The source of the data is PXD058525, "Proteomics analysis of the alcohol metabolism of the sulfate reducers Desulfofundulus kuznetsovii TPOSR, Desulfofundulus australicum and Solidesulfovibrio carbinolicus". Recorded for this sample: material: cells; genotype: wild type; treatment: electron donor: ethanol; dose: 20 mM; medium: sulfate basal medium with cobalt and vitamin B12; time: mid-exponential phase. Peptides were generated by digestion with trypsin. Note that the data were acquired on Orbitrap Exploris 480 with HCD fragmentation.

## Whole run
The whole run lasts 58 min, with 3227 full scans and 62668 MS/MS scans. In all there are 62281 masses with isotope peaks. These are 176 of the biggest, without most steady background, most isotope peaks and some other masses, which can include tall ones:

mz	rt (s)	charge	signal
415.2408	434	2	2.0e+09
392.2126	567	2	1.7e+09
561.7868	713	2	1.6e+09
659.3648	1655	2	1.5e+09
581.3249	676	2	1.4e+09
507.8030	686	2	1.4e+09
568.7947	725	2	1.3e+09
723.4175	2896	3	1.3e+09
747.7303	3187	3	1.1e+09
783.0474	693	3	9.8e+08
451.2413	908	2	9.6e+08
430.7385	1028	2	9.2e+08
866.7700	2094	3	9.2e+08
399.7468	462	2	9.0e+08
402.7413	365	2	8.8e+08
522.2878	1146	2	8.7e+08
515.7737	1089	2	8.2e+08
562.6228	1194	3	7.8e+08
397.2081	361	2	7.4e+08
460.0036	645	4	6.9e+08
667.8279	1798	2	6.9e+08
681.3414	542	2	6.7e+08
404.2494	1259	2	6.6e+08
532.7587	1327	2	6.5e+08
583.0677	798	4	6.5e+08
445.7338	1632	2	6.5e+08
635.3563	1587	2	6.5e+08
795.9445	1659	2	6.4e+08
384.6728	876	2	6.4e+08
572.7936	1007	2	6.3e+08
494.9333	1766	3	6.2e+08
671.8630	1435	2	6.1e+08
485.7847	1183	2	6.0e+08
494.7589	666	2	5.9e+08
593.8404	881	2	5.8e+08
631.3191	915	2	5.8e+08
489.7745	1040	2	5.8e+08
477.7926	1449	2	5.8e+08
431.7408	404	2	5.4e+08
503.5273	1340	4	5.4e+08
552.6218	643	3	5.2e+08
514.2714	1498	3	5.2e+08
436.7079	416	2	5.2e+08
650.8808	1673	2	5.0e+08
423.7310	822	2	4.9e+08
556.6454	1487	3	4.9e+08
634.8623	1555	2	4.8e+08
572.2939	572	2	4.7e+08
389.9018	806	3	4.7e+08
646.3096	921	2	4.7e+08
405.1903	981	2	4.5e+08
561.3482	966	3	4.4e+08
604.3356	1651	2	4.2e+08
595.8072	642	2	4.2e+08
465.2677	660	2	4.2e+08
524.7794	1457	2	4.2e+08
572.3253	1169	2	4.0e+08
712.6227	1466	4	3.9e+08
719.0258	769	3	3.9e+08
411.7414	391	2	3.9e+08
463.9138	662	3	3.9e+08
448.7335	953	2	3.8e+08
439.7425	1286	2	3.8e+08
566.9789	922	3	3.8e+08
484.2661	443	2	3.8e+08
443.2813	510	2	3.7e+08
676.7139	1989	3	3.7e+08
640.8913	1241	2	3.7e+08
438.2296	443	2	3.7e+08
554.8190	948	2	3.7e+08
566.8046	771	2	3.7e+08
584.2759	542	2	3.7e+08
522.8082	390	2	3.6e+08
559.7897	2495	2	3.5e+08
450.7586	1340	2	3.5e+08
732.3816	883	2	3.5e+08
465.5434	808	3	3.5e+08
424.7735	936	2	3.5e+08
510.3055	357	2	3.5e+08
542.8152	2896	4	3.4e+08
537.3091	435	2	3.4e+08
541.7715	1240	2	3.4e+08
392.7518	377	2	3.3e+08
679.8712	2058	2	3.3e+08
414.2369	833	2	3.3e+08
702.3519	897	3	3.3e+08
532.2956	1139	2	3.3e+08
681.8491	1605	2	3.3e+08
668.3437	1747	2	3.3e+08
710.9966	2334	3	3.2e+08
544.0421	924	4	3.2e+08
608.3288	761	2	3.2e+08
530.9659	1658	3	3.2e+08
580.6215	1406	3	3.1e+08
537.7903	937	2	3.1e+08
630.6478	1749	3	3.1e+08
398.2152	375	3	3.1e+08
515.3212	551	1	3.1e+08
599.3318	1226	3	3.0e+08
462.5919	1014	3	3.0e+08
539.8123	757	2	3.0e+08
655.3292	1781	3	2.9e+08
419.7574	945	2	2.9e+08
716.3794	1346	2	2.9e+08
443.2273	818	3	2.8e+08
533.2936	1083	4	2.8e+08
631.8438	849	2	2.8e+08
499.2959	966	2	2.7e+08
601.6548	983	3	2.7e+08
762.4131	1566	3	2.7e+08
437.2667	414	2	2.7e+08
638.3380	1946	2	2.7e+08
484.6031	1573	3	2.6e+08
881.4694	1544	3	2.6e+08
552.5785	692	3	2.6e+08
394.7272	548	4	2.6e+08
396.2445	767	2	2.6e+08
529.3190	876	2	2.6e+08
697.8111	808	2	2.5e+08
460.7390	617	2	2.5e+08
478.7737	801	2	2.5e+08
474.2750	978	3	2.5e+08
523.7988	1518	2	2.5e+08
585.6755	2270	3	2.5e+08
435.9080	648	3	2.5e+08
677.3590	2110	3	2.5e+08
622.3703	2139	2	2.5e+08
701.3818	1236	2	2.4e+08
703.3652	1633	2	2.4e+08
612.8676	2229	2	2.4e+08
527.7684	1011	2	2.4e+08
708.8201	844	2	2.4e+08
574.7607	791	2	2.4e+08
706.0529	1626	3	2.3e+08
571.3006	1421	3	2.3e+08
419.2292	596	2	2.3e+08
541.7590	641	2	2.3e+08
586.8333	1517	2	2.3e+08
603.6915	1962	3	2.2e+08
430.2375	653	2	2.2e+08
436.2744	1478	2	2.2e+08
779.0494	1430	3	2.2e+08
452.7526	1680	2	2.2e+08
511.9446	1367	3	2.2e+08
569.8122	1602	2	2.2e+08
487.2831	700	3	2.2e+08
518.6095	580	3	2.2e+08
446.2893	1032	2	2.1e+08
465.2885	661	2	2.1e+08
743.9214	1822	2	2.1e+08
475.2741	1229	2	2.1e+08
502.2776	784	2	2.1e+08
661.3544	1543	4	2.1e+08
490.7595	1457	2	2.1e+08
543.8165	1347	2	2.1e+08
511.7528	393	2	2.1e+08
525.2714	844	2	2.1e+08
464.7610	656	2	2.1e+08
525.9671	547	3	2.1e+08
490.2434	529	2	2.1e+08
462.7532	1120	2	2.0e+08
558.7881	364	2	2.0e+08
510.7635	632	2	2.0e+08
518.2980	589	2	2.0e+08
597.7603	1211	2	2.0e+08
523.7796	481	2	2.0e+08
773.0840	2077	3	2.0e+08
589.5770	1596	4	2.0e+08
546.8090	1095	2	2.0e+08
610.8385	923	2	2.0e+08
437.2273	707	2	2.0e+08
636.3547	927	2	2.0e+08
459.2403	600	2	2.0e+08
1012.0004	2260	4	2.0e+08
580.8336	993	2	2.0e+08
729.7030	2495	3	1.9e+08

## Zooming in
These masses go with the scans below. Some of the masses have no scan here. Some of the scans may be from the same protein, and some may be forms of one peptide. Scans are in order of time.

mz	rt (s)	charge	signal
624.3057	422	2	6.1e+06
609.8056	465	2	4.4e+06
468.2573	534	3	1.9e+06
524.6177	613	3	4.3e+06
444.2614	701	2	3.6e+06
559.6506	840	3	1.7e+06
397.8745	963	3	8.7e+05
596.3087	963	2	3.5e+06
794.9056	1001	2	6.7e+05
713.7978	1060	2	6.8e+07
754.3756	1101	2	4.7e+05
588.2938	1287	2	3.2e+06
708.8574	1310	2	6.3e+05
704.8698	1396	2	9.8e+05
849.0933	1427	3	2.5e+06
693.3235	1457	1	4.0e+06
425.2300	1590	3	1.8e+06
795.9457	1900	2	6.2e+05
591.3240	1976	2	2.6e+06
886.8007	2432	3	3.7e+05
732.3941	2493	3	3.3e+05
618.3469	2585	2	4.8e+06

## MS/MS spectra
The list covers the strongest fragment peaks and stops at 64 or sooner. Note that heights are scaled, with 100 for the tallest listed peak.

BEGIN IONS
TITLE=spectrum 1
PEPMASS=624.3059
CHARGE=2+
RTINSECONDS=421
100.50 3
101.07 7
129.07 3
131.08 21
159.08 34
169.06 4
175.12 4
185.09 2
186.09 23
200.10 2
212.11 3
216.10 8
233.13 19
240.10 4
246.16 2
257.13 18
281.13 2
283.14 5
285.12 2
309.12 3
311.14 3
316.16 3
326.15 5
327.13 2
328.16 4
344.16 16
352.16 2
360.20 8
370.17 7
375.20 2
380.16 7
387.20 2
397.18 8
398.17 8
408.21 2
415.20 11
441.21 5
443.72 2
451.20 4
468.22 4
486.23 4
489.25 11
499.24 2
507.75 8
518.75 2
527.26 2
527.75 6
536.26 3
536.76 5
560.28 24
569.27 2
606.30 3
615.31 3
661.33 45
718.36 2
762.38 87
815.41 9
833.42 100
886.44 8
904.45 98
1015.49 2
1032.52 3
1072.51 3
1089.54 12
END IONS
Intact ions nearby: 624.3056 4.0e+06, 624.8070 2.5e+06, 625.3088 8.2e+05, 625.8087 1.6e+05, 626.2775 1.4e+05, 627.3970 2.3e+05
Fragment assignments:
mz,ion
175.12,y1 +R
246.16,y2 +A
360.20,y3 +N
489.25,y4 +E
560.28,y5 +A
661.33,y6 +T
762.38,y7 +T
833.42,y8 +A
904.45,y9 +A
1032.52,y10 +Q
1089.54,y11 +G
159.08,b2 +SA
216.10,b3 +G
344.16,b4 +Q
415.20,b5 +A
486.23,b6 +A
815.41,y8-H2O
408.21,y8-H2O²⁺
886.44,y9-H2O
443.72,y9-H2O²⁺
1015.49,y10-NH3
507.75,y10-H2O²⁺
1072.51,y11-NH3
536.26,y11-H2O²⁺
536.76,y11-NH3²⁺
326.15,b4-H2O
327.13,b4-NH3
397.18,b5-H2O
398.17,b5-NH3
468.22,b6-H2O
569.27,b7-H2O
131.08,a2
316.16,a4
387.20,a5
615.31,precursor-H2O²⁺
129.07,internal AG
186.09,internal GQ
200.10,internal QA
257.13,internal AGQ
328.16,internal AGQA
101.07,immonium Q
Candidate: SAGQAATTAENAR
Assignment confidence: secure, 99%
Source protein: Methyl-accepting chemotaxis protein (C3Y92_02565, A0A4P6HY14, Solidesulfovibrio carbinolicus)

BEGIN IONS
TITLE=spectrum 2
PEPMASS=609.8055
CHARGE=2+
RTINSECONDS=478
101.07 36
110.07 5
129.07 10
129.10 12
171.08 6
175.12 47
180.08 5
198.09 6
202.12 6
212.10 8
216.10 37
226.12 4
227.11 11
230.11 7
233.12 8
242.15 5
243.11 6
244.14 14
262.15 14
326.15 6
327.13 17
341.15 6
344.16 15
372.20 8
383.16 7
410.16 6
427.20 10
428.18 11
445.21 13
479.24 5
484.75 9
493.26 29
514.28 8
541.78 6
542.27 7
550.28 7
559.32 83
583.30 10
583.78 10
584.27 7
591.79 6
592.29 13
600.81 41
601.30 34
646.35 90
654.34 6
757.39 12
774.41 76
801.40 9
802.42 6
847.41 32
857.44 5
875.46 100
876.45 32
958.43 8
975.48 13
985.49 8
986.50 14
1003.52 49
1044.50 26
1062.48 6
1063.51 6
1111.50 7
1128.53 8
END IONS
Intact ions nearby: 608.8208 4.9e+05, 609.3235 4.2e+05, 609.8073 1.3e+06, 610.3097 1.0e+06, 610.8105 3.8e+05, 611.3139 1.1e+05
Fragment assignments:
mz,ion
175.12,y1 +R
262.15,y2 +S
559.32,y5 +PSI
646.35,y6 +S
774.41,y7 +Q
875.46,y8 +T
1003.52,y9 +Q
216.10,b2 +TN
344.16,b3 +Q
445.21,b4 +T
1044.50,b10
244.14,y2-H2O
757.39,y7-NH3
857.44,y8-H2O
986.50,y9-NH3
493.26,y9-H2O²⁺
550.28,y10-H2O²⁺
198.09,b2-H2O
326.15,b3-H2O
327.13,b3-NH3
427.20,b4-H2O
428.18,b4-NH3
600.81,precursor-H2O²⁺
601.30,precursor-NH3²⁺
202.12,internal QT-CO
212.10,internal QT-H2O
230.11,internal QT
243.11,internal NQ
101.07,immonium Q
Candidate: TNQTQSPSISR
Assignment confidence: probable, 90%
Source protein: Uncharacterized protein (C3Y92_20510, A0A4P6HS03, Solidesulfovibrio carbinolicus)
Looks chimeric with: SRQPNAFQDR, 2+, precursor 609.81. Ions: b5 583.30, b6 654.34, b7 801.40, y7 847.41

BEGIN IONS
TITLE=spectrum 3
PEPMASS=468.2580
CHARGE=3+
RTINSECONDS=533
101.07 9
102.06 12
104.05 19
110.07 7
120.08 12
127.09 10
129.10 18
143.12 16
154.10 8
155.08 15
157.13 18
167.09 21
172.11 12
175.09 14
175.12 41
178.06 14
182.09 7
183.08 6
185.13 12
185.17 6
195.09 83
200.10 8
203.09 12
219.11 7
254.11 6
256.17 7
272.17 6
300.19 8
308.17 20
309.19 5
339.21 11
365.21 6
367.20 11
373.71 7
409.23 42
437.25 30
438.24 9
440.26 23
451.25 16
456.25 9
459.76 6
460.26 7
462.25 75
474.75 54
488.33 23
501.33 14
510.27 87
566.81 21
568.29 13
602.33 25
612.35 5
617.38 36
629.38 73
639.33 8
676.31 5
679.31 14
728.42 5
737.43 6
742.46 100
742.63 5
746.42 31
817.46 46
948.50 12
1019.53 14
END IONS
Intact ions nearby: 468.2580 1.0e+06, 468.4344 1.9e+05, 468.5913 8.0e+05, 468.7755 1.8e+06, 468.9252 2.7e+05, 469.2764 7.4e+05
Fragment assignments:
mz,ion
175.12,y1 +R
488.33,y4 +GKK
617.38,y5 +E
309.19,y5²⁺
746.42,y6 +E
373.71,y6²⁺
817.46,y7 +A
409.23,y7²⁺
948.50,y8 +M
474.75,y8²⁺
1019.53,y9 +A
510.27,y9²⁺
566.81,y10²⁺ +L
602.33,y11²⁺ +A
200.10,b2 +QA
300.19,y5-H2O²⁺
182.09,b2-H2O
183.08,b2-NH3
254.11,b3-NH3
367.20,b4-NH3
437.25,b5-H2O
568.29,b6-H2O
639.33,b7-H2O
101.07,a1
172.11,a2
462.25,precursor-H2O³⁺
157.13,internal AL-CO
175.09,internal AM-CO
185.13,internal AL
203.09,internal AM
256.17,internal AAL
102.06,immonium E
104.05,immonium M
Candidate: QAALAMAEEGKKR
Assignment confidence: secure, 99%
Source protein: Colanic acid biosynthesis glycosyltransferase WcaL (C3Y92_00415, A0A4P6HGA9, Solidesulfovibrio carbinolicus)

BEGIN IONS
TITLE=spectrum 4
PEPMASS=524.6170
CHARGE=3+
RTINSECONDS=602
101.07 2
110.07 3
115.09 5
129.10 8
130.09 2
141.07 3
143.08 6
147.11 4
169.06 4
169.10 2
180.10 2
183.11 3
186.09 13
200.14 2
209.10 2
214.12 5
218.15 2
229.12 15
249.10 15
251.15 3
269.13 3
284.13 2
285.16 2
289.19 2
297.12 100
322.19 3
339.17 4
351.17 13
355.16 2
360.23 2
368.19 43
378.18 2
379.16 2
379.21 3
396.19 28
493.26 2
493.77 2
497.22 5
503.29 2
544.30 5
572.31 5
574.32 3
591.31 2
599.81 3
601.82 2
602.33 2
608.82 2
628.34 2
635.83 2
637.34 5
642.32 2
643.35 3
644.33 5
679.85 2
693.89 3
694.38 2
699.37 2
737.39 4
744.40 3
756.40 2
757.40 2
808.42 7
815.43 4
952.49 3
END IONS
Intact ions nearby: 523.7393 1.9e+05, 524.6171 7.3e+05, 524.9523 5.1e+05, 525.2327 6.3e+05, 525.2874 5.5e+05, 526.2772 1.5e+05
Fragment assignments:
mz,ion
147.11,y1 +K
218.15,y2 +A
289.19,y3 +A
360.23,y4 +A
572.31,y6 +PD
643.35,y7 +A
744.40,y8 +T
815.43,y9 +A
952.49,y10 +H
601.82,y12²⁺ +HL
637.34,y13²⁺ +A
693.89,y14²⁺ +I
186.09,b2 +AN
757.40,b7
379.21,b7²⁺
642.32,b13²⁺
129.10,y1-H2O
130.09,y1-NH3
200.14,y2-H2O
229.12,y5-H2O²⁺
628.34,y13-H2O²⁺
169.06,b2-NH3
214.12,internal AAA
284.13,internal APD
322.19,internal IAH
355.16,internal APDA
110.07,immonium H
Candidate: ANIAHLHATAPDAAAK
Assignment confidence: secure, 99%
Source protein: Colanic acid biosynthesis glycosyltransferase WcaL (C3Y92_00415, A0A4P6HGA9, Solidesulfovibrio carbinolicus)

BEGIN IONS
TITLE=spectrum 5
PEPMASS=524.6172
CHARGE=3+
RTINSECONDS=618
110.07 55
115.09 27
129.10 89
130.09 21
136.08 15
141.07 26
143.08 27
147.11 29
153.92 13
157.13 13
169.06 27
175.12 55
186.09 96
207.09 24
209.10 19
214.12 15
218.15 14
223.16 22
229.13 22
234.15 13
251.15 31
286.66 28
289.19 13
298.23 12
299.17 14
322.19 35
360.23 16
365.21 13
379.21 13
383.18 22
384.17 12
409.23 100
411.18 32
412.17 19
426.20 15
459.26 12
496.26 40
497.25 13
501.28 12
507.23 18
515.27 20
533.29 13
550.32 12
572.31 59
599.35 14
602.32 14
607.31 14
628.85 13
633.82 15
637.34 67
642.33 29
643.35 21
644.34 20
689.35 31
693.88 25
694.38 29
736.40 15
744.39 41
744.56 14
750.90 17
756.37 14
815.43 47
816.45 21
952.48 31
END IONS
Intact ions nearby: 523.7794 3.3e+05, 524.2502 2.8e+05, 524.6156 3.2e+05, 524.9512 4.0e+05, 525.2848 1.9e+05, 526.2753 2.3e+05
Same precursor as scan 4 and at about the same time. The peaks in common include scan 4's y4, y6, y7, y8, y9, y10, y13²⁺ and y14²⁺.
Fragment assignments:
mz,ion
147.11,y1 +K
218.15,y2 +A
289.19,y3 +A
360.23,y4 +A
572.31,y6 +PD
286.66,y6²⁺
643.35,y7 +A
744.39,y8 +T
815.43,y9 +A
952.48,y10 +H
533.29,y11²⁺ +L
637.34,y13²⁺ +AH
693.88,y14²⁺ +I
750.90,y15²⁺ +N
186.09,b2 +AN
299.17,b3 +I
379.21,b7²⁺
642.33,b13²⁺
129.10,y1-H2O
130.09,y1-NH3
169.06,b2-NH3
633.82,b13-NH3²⁺
115.09,internal AA-CO
143.08,internal AA
209.10,internal AH
214.12,internal AAA
223.16,internal HL-CO
251.15,internal HL
322.19,internal IAH
426.20,internal PDAAA
110.07,immonium H
694.38,y14²⁺ isotope
Candidate: ANIAHLHATAPDAAAK
Assignment confidence: secure, 99%
Source protein: Colanic acid biosynthesis glycosyltransferase WcaL (C3Y92_00415, A0A4P6HGA9, Solidesulfovibrio carbinolicus)

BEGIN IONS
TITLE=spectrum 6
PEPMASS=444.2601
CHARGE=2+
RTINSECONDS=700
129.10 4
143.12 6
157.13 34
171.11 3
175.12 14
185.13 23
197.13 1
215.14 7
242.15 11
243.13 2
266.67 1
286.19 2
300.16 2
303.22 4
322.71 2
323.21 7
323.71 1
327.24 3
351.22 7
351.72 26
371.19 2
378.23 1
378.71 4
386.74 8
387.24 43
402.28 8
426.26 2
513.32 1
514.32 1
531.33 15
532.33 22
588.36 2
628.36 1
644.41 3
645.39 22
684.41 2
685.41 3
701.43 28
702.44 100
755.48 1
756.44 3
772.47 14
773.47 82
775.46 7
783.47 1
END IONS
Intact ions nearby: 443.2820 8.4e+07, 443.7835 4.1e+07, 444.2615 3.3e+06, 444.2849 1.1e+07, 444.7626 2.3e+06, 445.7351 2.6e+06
Fragment assignments:
mz,ion
175.12,y1 +R
303.22,y2 +K
402.28,y3 +V
588.36,y4 +W
645.39,y5 +G
243.13,b2 +IE
300.16,b3 +G
286.19,y2-NH3
628.36,y5-NH3
378.71,y6-H2O²⁺
215.14,a2
Candidate: IEGWVKR
Assignment confidence: probable, 90%
Source protein: SH3 domain-containing protein (C3Y92_14140, A0A4P6I357, Solidesulfovibrio carbinolicus)
Looks chimeric with: IAGLEVKR, 2+, precursor 443.28. Ions: b2 185.13, b3 242.15, y4 531.33, y5 644.41, y6 701.43, y7 772.47

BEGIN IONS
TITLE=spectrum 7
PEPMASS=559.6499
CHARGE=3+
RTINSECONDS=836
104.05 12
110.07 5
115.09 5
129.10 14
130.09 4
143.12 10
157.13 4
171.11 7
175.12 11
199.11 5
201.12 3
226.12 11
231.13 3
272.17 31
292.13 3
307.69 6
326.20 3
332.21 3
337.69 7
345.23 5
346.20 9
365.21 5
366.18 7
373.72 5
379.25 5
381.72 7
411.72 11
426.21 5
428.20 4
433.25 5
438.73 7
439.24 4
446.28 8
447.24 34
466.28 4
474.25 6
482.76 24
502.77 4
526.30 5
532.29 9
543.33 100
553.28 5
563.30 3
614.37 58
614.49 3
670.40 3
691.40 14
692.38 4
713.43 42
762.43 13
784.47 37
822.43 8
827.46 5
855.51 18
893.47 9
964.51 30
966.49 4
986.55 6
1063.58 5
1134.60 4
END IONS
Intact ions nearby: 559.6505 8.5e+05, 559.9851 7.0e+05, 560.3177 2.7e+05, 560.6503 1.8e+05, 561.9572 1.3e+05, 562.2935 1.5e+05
Fragment assignments:
mz,ion
175.12,y1 +R
345.23,y3 +VA
446.28,y4 +T
543.33,y5 +P
272.17,y5²⁺
614.37,y6 +A
307.69,y6²⁺
713.43,y7 +V
784.47,y8 +A
855.51,y9 +A
986.55,y10 +M
379.25,b3 +KHL
466.28,b4 +S
691.40,b6 +PQ
346.20,b6²⁺
822.43,b7 +M
411.72,b7²⁺
893.47,b8 +A
447.24,b8²⁺
964.51,b9 +A
482.76,b9²⁺
1063.58,b10 +V
532.29,b10²⁺
526.30,y5-NH3
337.69,b6-NH3²⁺
438.73,b8-NH3²⁺
143.12,internal AV-CO
171.11,internal AV
199.11,internal PT
201.12,internal LS
226.12,internal PQ
428.20,internal PQMA
104.05,immonium M
110.07,immonium H
Candidate: KHLSPQMAAVAPTVAR
Assignment confidence: secure, 99%
Source protein: Colanic acid biosynthesis glycosyltransferase WcaL (C3Y92_00415, A0A4P6HGA9, Solidesulfovibrio carbinolicus)

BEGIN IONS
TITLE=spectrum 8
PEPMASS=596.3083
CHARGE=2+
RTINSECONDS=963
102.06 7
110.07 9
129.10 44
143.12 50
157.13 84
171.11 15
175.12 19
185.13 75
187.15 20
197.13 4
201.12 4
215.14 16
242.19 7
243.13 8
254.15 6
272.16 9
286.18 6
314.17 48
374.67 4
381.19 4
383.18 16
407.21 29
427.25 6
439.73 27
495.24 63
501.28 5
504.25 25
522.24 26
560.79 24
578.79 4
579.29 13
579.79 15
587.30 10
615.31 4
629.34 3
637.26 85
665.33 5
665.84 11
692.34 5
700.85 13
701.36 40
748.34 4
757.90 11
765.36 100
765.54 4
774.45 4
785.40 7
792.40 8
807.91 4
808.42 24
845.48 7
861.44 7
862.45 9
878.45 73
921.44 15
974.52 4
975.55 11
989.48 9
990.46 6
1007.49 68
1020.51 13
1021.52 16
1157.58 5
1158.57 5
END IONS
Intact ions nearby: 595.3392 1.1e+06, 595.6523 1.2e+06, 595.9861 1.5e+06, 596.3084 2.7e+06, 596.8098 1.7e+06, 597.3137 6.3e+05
Fragment assignments:
mz,ion
175.12,y1 +R
407.21,y3 +MT
522.24,y4 +D
637.26,y5 +D
765.36,y6 +K
383.18,y6²⁺
878.45,y7 +L
439.73,y7²⁺
1007.49,y8 +E
504.25,y8²⁺
560.79,y9²⁺ +L
185.13,b2 +AL
314.17,b3 +E
427.25,b4 +L
785.40,b7 +KDD
374.67,y6-NH3²⁺
989.48,y8-H2O
990.46,y8-NH3
495.24,y8-H2O²⁺
157.13,a2
286.18,a3
587.30,precursor-H2O²⁺
215.14,internal LE-CO
242.19,internal LK
243.13,internal LE
102.06,immonium E
Candidate: ALELKDDMTR
Assignment confidence: secure, 99%
Source protein: Methyl-accepting chemotaxis protein (C3Y92_02565, A0A4P6HY14, Solidesulfovibrio carbinolicus)

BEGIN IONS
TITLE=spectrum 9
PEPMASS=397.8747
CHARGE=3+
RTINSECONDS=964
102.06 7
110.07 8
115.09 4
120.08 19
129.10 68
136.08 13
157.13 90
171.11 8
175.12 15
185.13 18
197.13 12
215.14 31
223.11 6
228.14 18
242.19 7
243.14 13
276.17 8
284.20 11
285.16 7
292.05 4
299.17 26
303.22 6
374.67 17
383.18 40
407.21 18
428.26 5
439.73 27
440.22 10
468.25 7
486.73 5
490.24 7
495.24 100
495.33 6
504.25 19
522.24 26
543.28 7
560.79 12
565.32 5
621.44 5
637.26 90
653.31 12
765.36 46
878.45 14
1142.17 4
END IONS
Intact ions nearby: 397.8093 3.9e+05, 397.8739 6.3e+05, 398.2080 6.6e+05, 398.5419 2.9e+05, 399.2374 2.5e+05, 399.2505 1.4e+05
Same neutral mass as scan 8, at another charge and at about the same time. The peaks in common include scan 8's y4, y5, y6, y6²⁺, y7, y7²⁺, y8²⁺ and y9²⁺.
Fragment assignments:
mz,ion
175.12,y1 +R
276.17,y2 +T
407.21,y3 +M
522.24,y4 +D
637.26,y5 +D
765.36,y6 +K
383.18,y6²⁺
878.45,y7 +L
439.73,y7²⁺
504.25,y8²⁺ +E
560.79,y9²⁺ +L
185.13,b2 +AL
374.67,y6-NH3²⁺
495.24,y8-H2O²⁺
157.13,a2
215.14,internal LE-CO
242.19,internal LK
243.14,internal LE
102.06,immonium E
Candidate: ALELKDDMTR
Assignment confidence: secure, 99%
Source protein: Methyl-accepting chemotaxis protein (C3Y92_02565, A0A4P6HY14, Solidesulfovibrio carbinolicus)

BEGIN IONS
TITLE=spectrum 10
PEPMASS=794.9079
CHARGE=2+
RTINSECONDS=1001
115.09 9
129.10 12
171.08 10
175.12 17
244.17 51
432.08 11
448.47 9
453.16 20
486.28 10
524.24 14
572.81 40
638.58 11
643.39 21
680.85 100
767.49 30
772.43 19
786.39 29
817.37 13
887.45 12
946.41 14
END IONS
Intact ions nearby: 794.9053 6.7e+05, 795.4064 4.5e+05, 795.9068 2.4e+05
Fragment assignments:
mz,ion
175.12,y1 +R
643.39,y6
772.43,y7 +E
887.45,y8 +D
572.81,y10²⁺ +RT
680.85,y12²⁺ +TD
817.37,b7
946.41,b8 +E
786.39,precursor-NH3²⁺
Candidate: LDTDRTDEIGGLQR
Assignment confidence: probable, 90%
Source protein: Methyl-accepting chemotaxis protein (C3Y92_02565, A0A4P6HY14, Solidesulfovibrio carbinolicus)

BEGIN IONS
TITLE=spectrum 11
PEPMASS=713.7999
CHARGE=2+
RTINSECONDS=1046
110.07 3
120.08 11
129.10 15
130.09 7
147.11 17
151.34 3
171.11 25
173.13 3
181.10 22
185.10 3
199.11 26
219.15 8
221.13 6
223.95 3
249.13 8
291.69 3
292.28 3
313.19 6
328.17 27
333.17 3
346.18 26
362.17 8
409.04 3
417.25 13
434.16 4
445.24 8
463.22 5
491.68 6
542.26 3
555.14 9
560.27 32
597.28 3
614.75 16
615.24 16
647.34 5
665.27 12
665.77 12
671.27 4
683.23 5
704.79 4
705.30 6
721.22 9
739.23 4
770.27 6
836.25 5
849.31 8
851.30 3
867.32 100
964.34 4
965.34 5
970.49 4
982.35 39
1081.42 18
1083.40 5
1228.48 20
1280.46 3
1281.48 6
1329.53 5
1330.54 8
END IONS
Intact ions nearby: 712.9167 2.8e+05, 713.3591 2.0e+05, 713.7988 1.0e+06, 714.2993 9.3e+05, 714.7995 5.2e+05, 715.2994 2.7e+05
Fragment assignments: no assignments
Candidate: no reliable match

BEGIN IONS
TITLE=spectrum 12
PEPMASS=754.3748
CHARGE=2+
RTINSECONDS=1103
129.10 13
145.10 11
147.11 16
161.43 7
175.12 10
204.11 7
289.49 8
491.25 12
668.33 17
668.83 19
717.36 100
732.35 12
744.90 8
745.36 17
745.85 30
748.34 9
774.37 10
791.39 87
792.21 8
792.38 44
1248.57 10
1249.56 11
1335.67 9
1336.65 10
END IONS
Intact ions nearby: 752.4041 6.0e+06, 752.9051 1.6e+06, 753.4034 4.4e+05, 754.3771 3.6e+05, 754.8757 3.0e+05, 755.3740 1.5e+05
Fragment assignments:
mz,ion
175.12,y1 +R
491.25,y4 +TNT
717.36,y6 +PE
791.39,b7
774.37,b7-NH3
745.36,precursor-H2O²⁺
745.85,precursor-NH3²⁺
Candidate: RVAAMFDPETNTR
Assignment confidence: probable, 85%
Lower-ranked matches: another sequence or form, outside chance, 15%
Source protein: Colanic acid biosynthesis glycosyltransferase WcaL (C3Y92_00415, A0A4P6HGA9, Solidesulfovibrio carbinolicus)

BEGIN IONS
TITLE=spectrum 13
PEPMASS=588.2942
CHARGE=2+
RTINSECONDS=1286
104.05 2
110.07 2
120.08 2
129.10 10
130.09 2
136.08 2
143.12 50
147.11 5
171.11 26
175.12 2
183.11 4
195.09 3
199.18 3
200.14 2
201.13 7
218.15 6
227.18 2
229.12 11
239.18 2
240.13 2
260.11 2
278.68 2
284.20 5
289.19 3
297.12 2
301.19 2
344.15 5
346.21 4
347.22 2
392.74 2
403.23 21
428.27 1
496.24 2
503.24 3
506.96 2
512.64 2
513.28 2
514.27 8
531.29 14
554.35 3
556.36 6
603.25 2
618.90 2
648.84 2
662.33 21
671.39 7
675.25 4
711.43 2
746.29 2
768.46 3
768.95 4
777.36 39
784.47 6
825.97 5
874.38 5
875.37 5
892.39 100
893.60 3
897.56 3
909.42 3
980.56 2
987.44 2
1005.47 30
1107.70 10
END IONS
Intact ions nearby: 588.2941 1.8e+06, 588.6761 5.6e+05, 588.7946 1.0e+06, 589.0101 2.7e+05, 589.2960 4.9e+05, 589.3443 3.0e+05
Fragment assignments:
mz,ion
147.11,y1 +K
218.15,y2 +A
289.19,y3 +A
346.21,y4 +G
403.23,y5 +G
531.29,y6 +Q
662.33,y7 +M
777.36,y8 +D
892.39,y9 +D
1005.47,y10 +I
503.24,y10²⁺
171.11,b2 +GL
284.20,b3 +I
129.10,y1-H2O
130.09,y1-NH3
200.14,y2-H2O
201.13,y2-NH3
514.27,y6-NH3
874.38,y9-H2O
875.37,y9-NH3
496.24,b5-H2O
143.12,a2
199.18,internal LI-CO
227.18,internal LI
260.11,internal MQ
344.15,internal IDD
104.05,immonium M
Candidate: GLIDDMQGGAAK
Assignment confidence: secure, 99%
Source protein: Methyl-accepting chemotaxis protein (C3Y92_02565, A0A4P6HY14, Solidesulfovibrio carbinolicus)
Looks chimeric with: LDNGEKPLLLDVRGPK, 3+, precursor 588.68. Ions: b2 229.12, y3 301.19, y5 556.36, y6 671.39, y7 784.47, y8 897.56, y10 1107.70

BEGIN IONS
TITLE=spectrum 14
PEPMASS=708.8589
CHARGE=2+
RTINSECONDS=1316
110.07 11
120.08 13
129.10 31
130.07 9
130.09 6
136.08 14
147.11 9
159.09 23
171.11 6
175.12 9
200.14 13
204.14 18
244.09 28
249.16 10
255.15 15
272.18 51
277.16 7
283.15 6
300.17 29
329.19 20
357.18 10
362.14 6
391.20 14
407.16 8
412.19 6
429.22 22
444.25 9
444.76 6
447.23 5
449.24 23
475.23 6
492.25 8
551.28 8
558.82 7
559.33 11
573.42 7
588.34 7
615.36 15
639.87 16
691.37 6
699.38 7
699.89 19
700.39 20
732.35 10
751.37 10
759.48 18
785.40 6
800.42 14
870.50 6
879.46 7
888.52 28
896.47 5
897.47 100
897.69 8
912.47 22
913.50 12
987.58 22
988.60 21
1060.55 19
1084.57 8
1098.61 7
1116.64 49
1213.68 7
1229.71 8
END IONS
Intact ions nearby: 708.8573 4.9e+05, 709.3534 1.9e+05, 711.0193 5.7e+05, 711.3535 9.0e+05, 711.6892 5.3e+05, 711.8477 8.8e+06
Fragment assignments:
mz,ion
147.11,y1 +K
588.34,y6
800.42,y8 +PD
897.47,y9 +P
449.24,y9²⁺
1060.55,y10 +Y
244.09,b3 +AGD
357.18,b4 +I
129.10,y1-H2O
130.09,y1-NH3
329.19,y3-H2O
879.46,y9-H2O
551.28,internal PPDGAL
136.08,immonium Y
Candidate: AGDIYPPDGALAEK
Assignment confidence: probable, 90%
Source protein: Colanic acid biosynthesis glycosyltransferase WcaL (C3Y92_00415, A0A4P6HGA9, Solidesulfovibrio carbinolicus)

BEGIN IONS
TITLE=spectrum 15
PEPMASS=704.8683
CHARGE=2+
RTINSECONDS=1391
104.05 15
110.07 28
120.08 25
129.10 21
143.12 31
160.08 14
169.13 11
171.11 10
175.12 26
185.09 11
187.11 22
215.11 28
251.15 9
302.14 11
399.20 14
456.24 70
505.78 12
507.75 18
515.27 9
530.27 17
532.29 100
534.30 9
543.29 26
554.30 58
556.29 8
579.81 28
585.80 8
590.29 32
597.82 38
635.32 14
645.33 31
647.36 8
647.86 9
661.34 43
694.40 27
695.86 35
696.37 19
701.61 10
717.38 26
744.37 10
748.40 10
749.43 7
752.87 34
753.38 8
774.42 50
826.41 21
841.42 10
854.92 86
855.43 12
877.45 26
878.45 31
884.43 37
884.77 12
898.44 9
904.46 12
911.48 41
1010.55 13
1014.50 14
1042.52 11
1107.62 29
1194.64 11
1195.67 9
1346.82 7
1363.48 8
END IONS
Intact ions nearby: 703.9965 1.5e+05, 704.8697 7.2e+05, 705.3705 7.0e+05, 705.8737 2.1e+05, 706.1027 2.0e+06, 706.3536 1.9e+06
Fragment assignments:
mz,ion
175.12,y1 +R
532.29,y4 +PPY
661.34,y5 +E
774.42,y6 +L
911.48,y7 +H
456.24,y7²⁺
1010.55,y8 +V
505.78,y8²⁺
1107.62,y9 +P
554.30,y9²⁺
1194.64,y10 +S
597.82,y10²⁺
647.36,y11²⁺ +V
215.11,b2 +DV
302.14,b3 +S
399.20,b4 +P
635.32,b6 +VH
748.40,b7 +L
877.45,b8 +E
515.27,y4-NH3
187.11,a2
695.86,precursor-H2O²⁺
185.09,internal SP
251.15,internal HL
110.07,immonium H
647.86,y11²⁺ isotope
Candidate: DVSPVHLEPPYR
Assignment confidence: secure, 99%
Source protein: Colanic acid biosynthesis glycosyltransferase WcaL (C3Y92_00415, A0A4P6HGA9, Solidesulfovibrio carbinolicus)

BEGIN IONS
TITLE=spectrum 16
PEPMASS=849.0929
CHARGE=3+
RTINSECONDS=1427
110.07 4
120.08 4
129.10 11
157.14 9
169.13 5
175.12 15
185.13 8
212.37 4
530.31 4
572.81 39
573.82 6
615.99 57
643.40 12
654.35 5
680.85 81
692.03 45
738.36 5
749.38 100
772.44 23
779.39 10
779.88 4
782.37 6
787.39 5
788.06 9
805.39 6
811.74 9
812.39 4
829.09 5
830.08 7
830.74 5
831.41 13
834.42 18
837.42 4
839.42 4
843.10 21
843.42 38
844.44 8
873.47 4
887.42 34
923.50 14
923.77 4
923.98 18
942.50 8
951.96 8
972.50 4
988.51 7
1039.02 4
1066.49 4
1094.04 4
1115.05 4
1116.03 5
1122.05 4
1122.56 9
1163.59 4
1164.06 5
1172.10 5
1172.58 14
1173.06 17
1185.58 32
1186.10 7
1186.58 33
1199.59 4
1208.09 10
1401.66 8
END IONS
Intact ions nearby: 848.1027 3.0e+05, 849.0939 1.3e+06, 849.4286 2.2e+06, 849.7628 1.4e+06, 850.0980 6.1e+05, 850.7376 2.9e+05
Against scan 10, the neutral mass is about 956.46 Da heavier. The peaks in common include that scan's y1, y6, y7, y10²⁺ and y12²⁺.
Fragment assignments:
mz,ion
175.12,y1 +R
530.31,y5
643.40,y6 +I
772.44,y7 +E
988.51,y9 +TD
572.81,y10²⁺ +R
680.85,y12²⁺ +TD
738.36,y13²⁺ +D
749.38,y20³⁺
185.13,b2 +IA
1185.58,b11
1401.66,b13 +TD
887.42,b16²⁺ +RTD
1122.05,b21²⁺
1115.05,y20-NH3²⁺
1208.09,y22-NH3²⁺
157.14,a2
843.10,precursor-H2O³⁺
843.42,precursor-NH3³⁺
1122.56,b21²⁺ isotope
1186.58,b11 isotope
Candidate: IADGDLDTRLDTDRTDEIGGLQR
Assignment confidence: probable, 90%
Source protein: Methyl-accepting chemotaxis protein (C3Y92_02565, A0A4P6HY14, Solidesulfovibrio carbinolicus)

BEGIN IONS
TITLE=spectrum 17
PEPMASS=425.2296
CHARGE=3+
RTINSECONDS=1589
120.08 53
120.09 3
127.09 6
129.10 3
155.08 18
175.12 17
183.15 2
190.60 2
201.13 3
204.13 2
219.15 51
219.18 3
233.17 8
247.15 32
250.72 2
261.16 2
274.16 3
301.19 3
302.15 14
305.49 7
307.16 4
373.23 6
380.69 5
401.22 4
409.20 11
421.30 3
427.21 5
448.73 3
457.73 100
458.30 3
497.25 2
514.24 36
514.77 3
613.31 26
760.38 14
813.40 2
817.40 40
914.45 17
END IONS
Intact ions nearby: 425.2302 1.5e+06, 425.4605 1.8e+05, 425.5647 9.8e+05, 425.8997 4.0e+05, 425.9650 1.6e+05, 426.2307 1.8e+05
Fragment assignments:
mz,ion
175.12,y1 +R
427.21,y3 +HD
514.24,y4 +S
613.31,y5 +V
307.16,y5²⁺
760.38,y6 +F
380.69,y6²⁺
817.40,y7 +G
409.20,y7²⁺
914.45,y8 +P
457.73,y8²⁺
305.49,y8³⁺
247.15,b2 +VF
448.73,y8-H2O²⁺
219.15,a2
127.09,internal PG-CO
155.08,internal PG
302.15,internal PGF
401.22,internal PGFV
120.08,immonium F
Candidate: VFLPGFVSHDR
Assignment confidence: secure, 99%
Source protein: Colanic acid biosynthesis glycosyltransferase WcaL (C3Y92_00415, A0A4P6HGA9, Solidesulfovibrio carbinolicus)

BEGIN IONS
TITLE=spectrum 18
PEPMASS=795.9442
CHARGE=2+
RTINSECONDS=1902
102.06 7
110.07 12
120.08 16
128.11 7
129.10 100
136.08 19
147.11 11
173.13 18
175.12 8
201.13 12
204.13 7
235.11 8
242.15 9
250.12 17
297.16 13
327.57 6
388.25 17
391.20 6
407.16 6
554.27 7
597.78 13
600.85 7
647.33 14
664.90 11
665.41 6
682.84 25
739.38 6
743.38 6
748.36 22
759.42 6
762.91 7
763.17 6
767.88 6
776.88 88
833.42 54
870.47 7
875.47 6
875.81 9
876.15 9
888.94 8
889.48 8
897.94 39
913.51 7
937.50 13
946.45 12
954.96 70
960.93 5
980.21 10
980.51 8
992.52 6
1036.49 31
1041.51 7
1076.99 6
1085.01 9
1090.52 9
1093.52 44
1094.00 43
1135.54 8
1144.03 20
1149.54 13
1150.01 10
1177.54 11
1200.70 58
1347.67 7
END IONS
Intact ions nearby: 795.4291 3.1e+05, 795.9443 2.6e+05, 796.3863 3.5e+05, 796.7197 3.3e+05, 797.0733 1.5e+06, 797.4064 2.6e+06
Fragment assignments: no assignments
Candidate: no reliable match

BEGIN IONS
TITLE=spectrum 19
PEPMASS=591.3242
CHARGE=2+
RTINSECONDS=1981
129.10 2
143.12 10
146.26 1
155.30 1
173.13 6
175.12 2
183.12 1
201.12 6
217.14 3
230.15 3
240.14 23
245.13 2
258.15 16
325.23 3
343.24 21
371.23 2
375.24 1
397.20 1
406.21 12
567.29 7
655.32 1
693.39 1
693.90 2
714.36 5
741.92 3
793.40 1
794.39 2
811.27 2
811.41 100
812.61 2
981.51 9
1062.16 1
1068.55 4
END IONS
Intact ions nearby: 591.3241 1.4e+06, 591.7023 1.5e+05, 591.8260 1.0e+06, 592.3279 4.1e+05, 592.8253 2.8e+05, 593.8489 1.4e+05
Fragment assignments:
mz,ion
175.12,y1 +R
567.29,y5
714.36,y6 +F
811.41,y7 +P
406.21,y7²⁺
981.51,y9 +GI
1068.55,y10 +S
201.12,b2 +LS
258.15,b3 +G
371.23,b4 +I
793.40,y7-H2O
794.39,y7-NH3
397.20,y7-H2O²⁺
183.12,b2-H2O
240.14,b3-H2O
173.13,a2
230.15,a3
343.24,a4
217.14,internal PF-CO
245.13,internal PF
Candidate: LSGIPFSFSAR
Assignment confidence: secure, 99%
Source protein: Colanic acid biosynthesis glycosyltransferase WcaL (C3Y92_00415, A0A4P6HGA9, Solidesulfovibrio carbinolicus)

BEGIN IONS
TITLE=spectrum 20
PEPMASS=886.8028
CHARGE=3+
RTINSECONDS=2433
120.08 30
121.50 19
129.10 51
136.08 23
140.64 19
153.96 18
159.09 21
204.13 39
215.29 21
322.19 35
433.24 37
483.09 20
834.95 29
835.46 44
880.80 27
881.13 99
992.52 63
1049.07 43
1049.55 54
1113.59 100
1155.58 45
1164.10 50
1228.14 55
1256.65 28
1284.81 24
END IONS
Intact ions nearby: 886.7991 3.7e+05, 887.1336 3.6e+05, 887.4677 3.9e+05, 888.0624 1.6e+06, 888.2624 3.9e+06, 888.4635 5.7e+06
Fragment assignments:
mz,ion
204.13,y2 +GK
433.24,y4 +TQ
834.95,b15²⁺
992.52,b17²⁺ +WE
1049.07,b18²⁺ +L
1113.59,b19²⁺ +E
1164.10,b20²⁺ +T
1228.14,b21²⁺ +Q
1256.65,b22²⁺ +G
129.10,y1-H2O
1155.58,b20-NH3²⁺
880.80,precursor-H2O³⁺
881.13,precursor-NH3³⁺
159.09,immonium W
835.46,b15²⁺ isotope
Candidate: SLDRDLLALSLDRAEWELETQGK
Assignment confidence: probable, 90%
Source protein: Uncharacterized protein (C3Y92_20510, A0A4P6HS03, Solidesulfovibrio carbinolicus)

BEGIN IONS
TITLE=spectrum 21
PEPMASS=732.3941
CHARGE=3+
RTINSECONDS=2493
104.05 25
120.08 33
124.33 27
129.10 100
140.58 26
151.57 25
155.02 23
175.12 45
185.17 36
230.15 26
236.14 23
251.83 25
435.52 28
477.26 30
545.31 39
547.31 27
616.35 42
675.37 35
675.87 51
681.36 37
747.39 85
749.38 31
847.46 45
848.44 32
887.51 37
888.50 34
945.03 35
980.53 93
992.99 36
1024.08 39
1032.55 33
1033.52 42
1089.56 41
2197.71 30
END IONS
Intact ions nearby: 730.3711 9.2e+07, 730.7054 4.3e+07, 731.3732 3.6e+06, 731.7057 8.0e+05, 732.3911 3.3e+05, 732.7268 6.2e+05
Fragment assignments:
mz,ion
175.12,y1 +R
545.31,y5
616.35,y6 +A
747.39,y7 +M
980.53,b9
547.31,b10²⁺ +I
675.37,b13²⁺ +ANA
1032.55,y20-H2O²⁺
185.17,a2
104.05,immonium M
675.87,b13²⁺ isotope
Candidate: LVAQRDPEAIANAVMALAADR
Assignment confidence: probable, 90%
Source protein: Colanic acid biosynthesis glycosyltransferase WcaL (C3Y92_00415, A0A4P6HGA9, Solidesulfovibrio carbinolicus)

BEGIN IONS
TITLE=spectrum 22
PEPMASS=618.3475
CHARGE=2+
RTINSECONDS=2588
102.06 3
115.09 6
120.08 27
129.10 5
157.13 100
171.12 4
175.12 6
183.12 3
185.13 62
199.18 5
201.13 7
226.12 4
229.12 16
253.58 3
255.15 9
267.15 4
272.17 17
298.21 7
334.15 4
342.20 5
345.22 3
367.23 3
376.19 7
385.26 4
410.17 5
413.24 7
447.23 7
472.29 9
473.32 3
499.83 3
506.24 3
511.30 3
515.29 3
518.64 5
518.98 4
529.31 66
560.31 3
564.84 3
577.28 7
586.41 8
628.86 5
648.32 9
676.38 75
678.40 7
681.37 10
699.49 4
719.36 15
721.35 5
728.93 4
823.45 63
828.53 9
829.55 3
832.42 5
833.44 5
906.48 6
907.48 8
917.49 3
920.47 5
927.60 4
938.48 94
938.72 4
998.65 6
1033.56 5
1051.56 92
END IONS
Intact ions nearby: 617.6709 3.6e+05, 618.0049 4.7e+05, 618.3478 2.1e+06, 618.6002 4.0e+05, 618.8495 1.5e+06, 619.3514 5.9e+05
Fragment assignments:
mz,ion
175.12,y1 +R
272.17,y2 +P
385.26,y3 +L
472.29,y4 +S
529.31,y5 +G
676.38,y6 +F
823.45,y7 +F
938.48,y8 +D
1051.56,y9 +L
185.13,b2 +AI
298.21,b3 +L
413.24,b4 +D
560.31,b5 +F
255.15,y2-NH3
511.30,y5-H2O
920.47,y8-H2O
1033.56,y9-H2O
157.13,a2
183.12,internal SL-H2O
201.13,internal SL
229.12,internal LD
342.20,internal ILD
376.19,internal LDF
410.17,internal DFF
120.08,immonium F
Candidate: AILDFFGSLPR
Assignment confidence: secure, 99%
Source protein: Colanic acid biosynthesis glycosyltransferase WcaL (C3Y92_00415, A0A4P6HGA9, Solidesulfovibrio carbinolicus)
Looks chimeric with: KEFYLPQLLAAAEAMR, 3+, precursor 617.67. Ions: y5 577.28, y6 648.32, b5 681.37, y7 719.36, b7 906.48

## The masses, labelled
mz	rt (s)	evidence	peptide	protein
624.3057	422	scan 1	SAGQAATTAENAR	Methyl-accepting chemotaxis protein (A0A4P6HY14)
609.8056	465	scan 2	TNQTQSPSISR	Uncharacterized protein (A0A4P6HS03)
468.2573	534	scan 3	QAALAMAEEGKKR	Colanic acid biosynthesis glycosyltransferase WcaL (A0A4P6HGA9)
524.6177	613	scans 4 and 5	ANIAHLHATAPDAAAK	Colanic acid biosynthesis glycosyltransferase WcaL (A0A4P6HGA9)
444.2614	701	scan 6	IEGWVKR	SH3 domain-containing protein (A0A4P6I357)
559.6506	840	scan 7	KHLSPQMAAVAPTVAR	Colanic acid biosynthesis glycosyltransferase WcaL (A0A4P6HGA9)
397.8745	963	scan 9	ALELKDDMTR	Methyl-accepting chemotaxis protein (A0A4P6HY14)
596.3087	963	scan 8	ALELKDDMTR	Methyl-accepting chemotaxis protein (A0A4P6HY14)
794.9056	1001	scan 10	LDTDRTDEIGGLQR	Methyl-accepting chemotaxis protein (A0A4P6HY14)
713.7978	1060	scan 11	not assigned	-
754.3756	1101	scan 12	RVAAMFDPETNTR	Colanic acid biosynthesis glycosyltransferase WcaL (A0A4P6HGA9)
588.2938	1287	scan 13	GLIDDMQGGAAK	Methyl-accepting chemotaxis protein (A0A4P6HY14)
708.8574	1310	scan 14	AGDIYPPDGALAEK	Colanic acid biosynthesis glycosyltransferase WcaL (A0A4P6HGA9)
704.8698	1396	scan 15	DVSPVHLEPPYR	Colanic acid biosynthesis glycosyltransferase WcaL (A0A4P6HGA9)
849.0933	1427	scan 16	IADGDLDTRLDTDRTDEIGGLQR	Methyl-accepting chemotaxis protein (A0A4P6HY14)
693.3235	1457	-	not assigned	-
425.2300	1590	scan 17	VFLPGFVSHDR	Colanic acid biosynthesis glycosyltransferase WcaL (A0A4P6HGA9)
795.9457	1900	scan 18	not assigned	-
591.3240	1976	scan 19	LSGIPFSFSAR	Colanic acid biosynthesis glycosyltransferase WcaL (A0A4P6HGA9)
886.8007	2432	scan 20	SLDRDLLALSLDRAEWELETQGK	Uncharacterized protein (A0A4P6HS03)
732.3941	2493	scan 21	LVAQRDPEAIANAVMALAADR	Colanic acid biosynthesis glycosyltransferase WcaL (A0A4P6HGA9)
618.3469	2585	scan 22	AILDFFGSLPR	Colanic acid biosynthesis glycosyltransferase WcaL (A0A4P6HGA9)

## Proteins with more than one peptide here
- Scans 1, 8, 9, 10, 13 and 16: 5 peptides of Methyl-accepting chemotaxis protein (C3Y92_02565, A0A4P6HY14, Solidesulfovibrio carbinolicus). These scans cover residues 319-341, 452-464, 488-497 and 668-679 of its 696 residues.
- Scans 2 and 20: 2 peptides of Uncharacterized protein (C3Y92_20510, A0A4P6HS03, Solidesulfovibrio carbinolicus). These scans cover residues 241-251 and 326-348 of its 466 residues.
- Scans 3, 4, 5, 7, 12, 14, 15, 17, 19, 21 and 22: 10 peptides of Colanic acid biosynthesis glycosyltransferase WcaL (C3Y92_00415, A0A4P6HGA9, Solidesulfovibrio carbinolicus). These scans cover residues 46-61, 146-170, 183-198, 212-223, 282-292 and 352-408 of its 411 residues.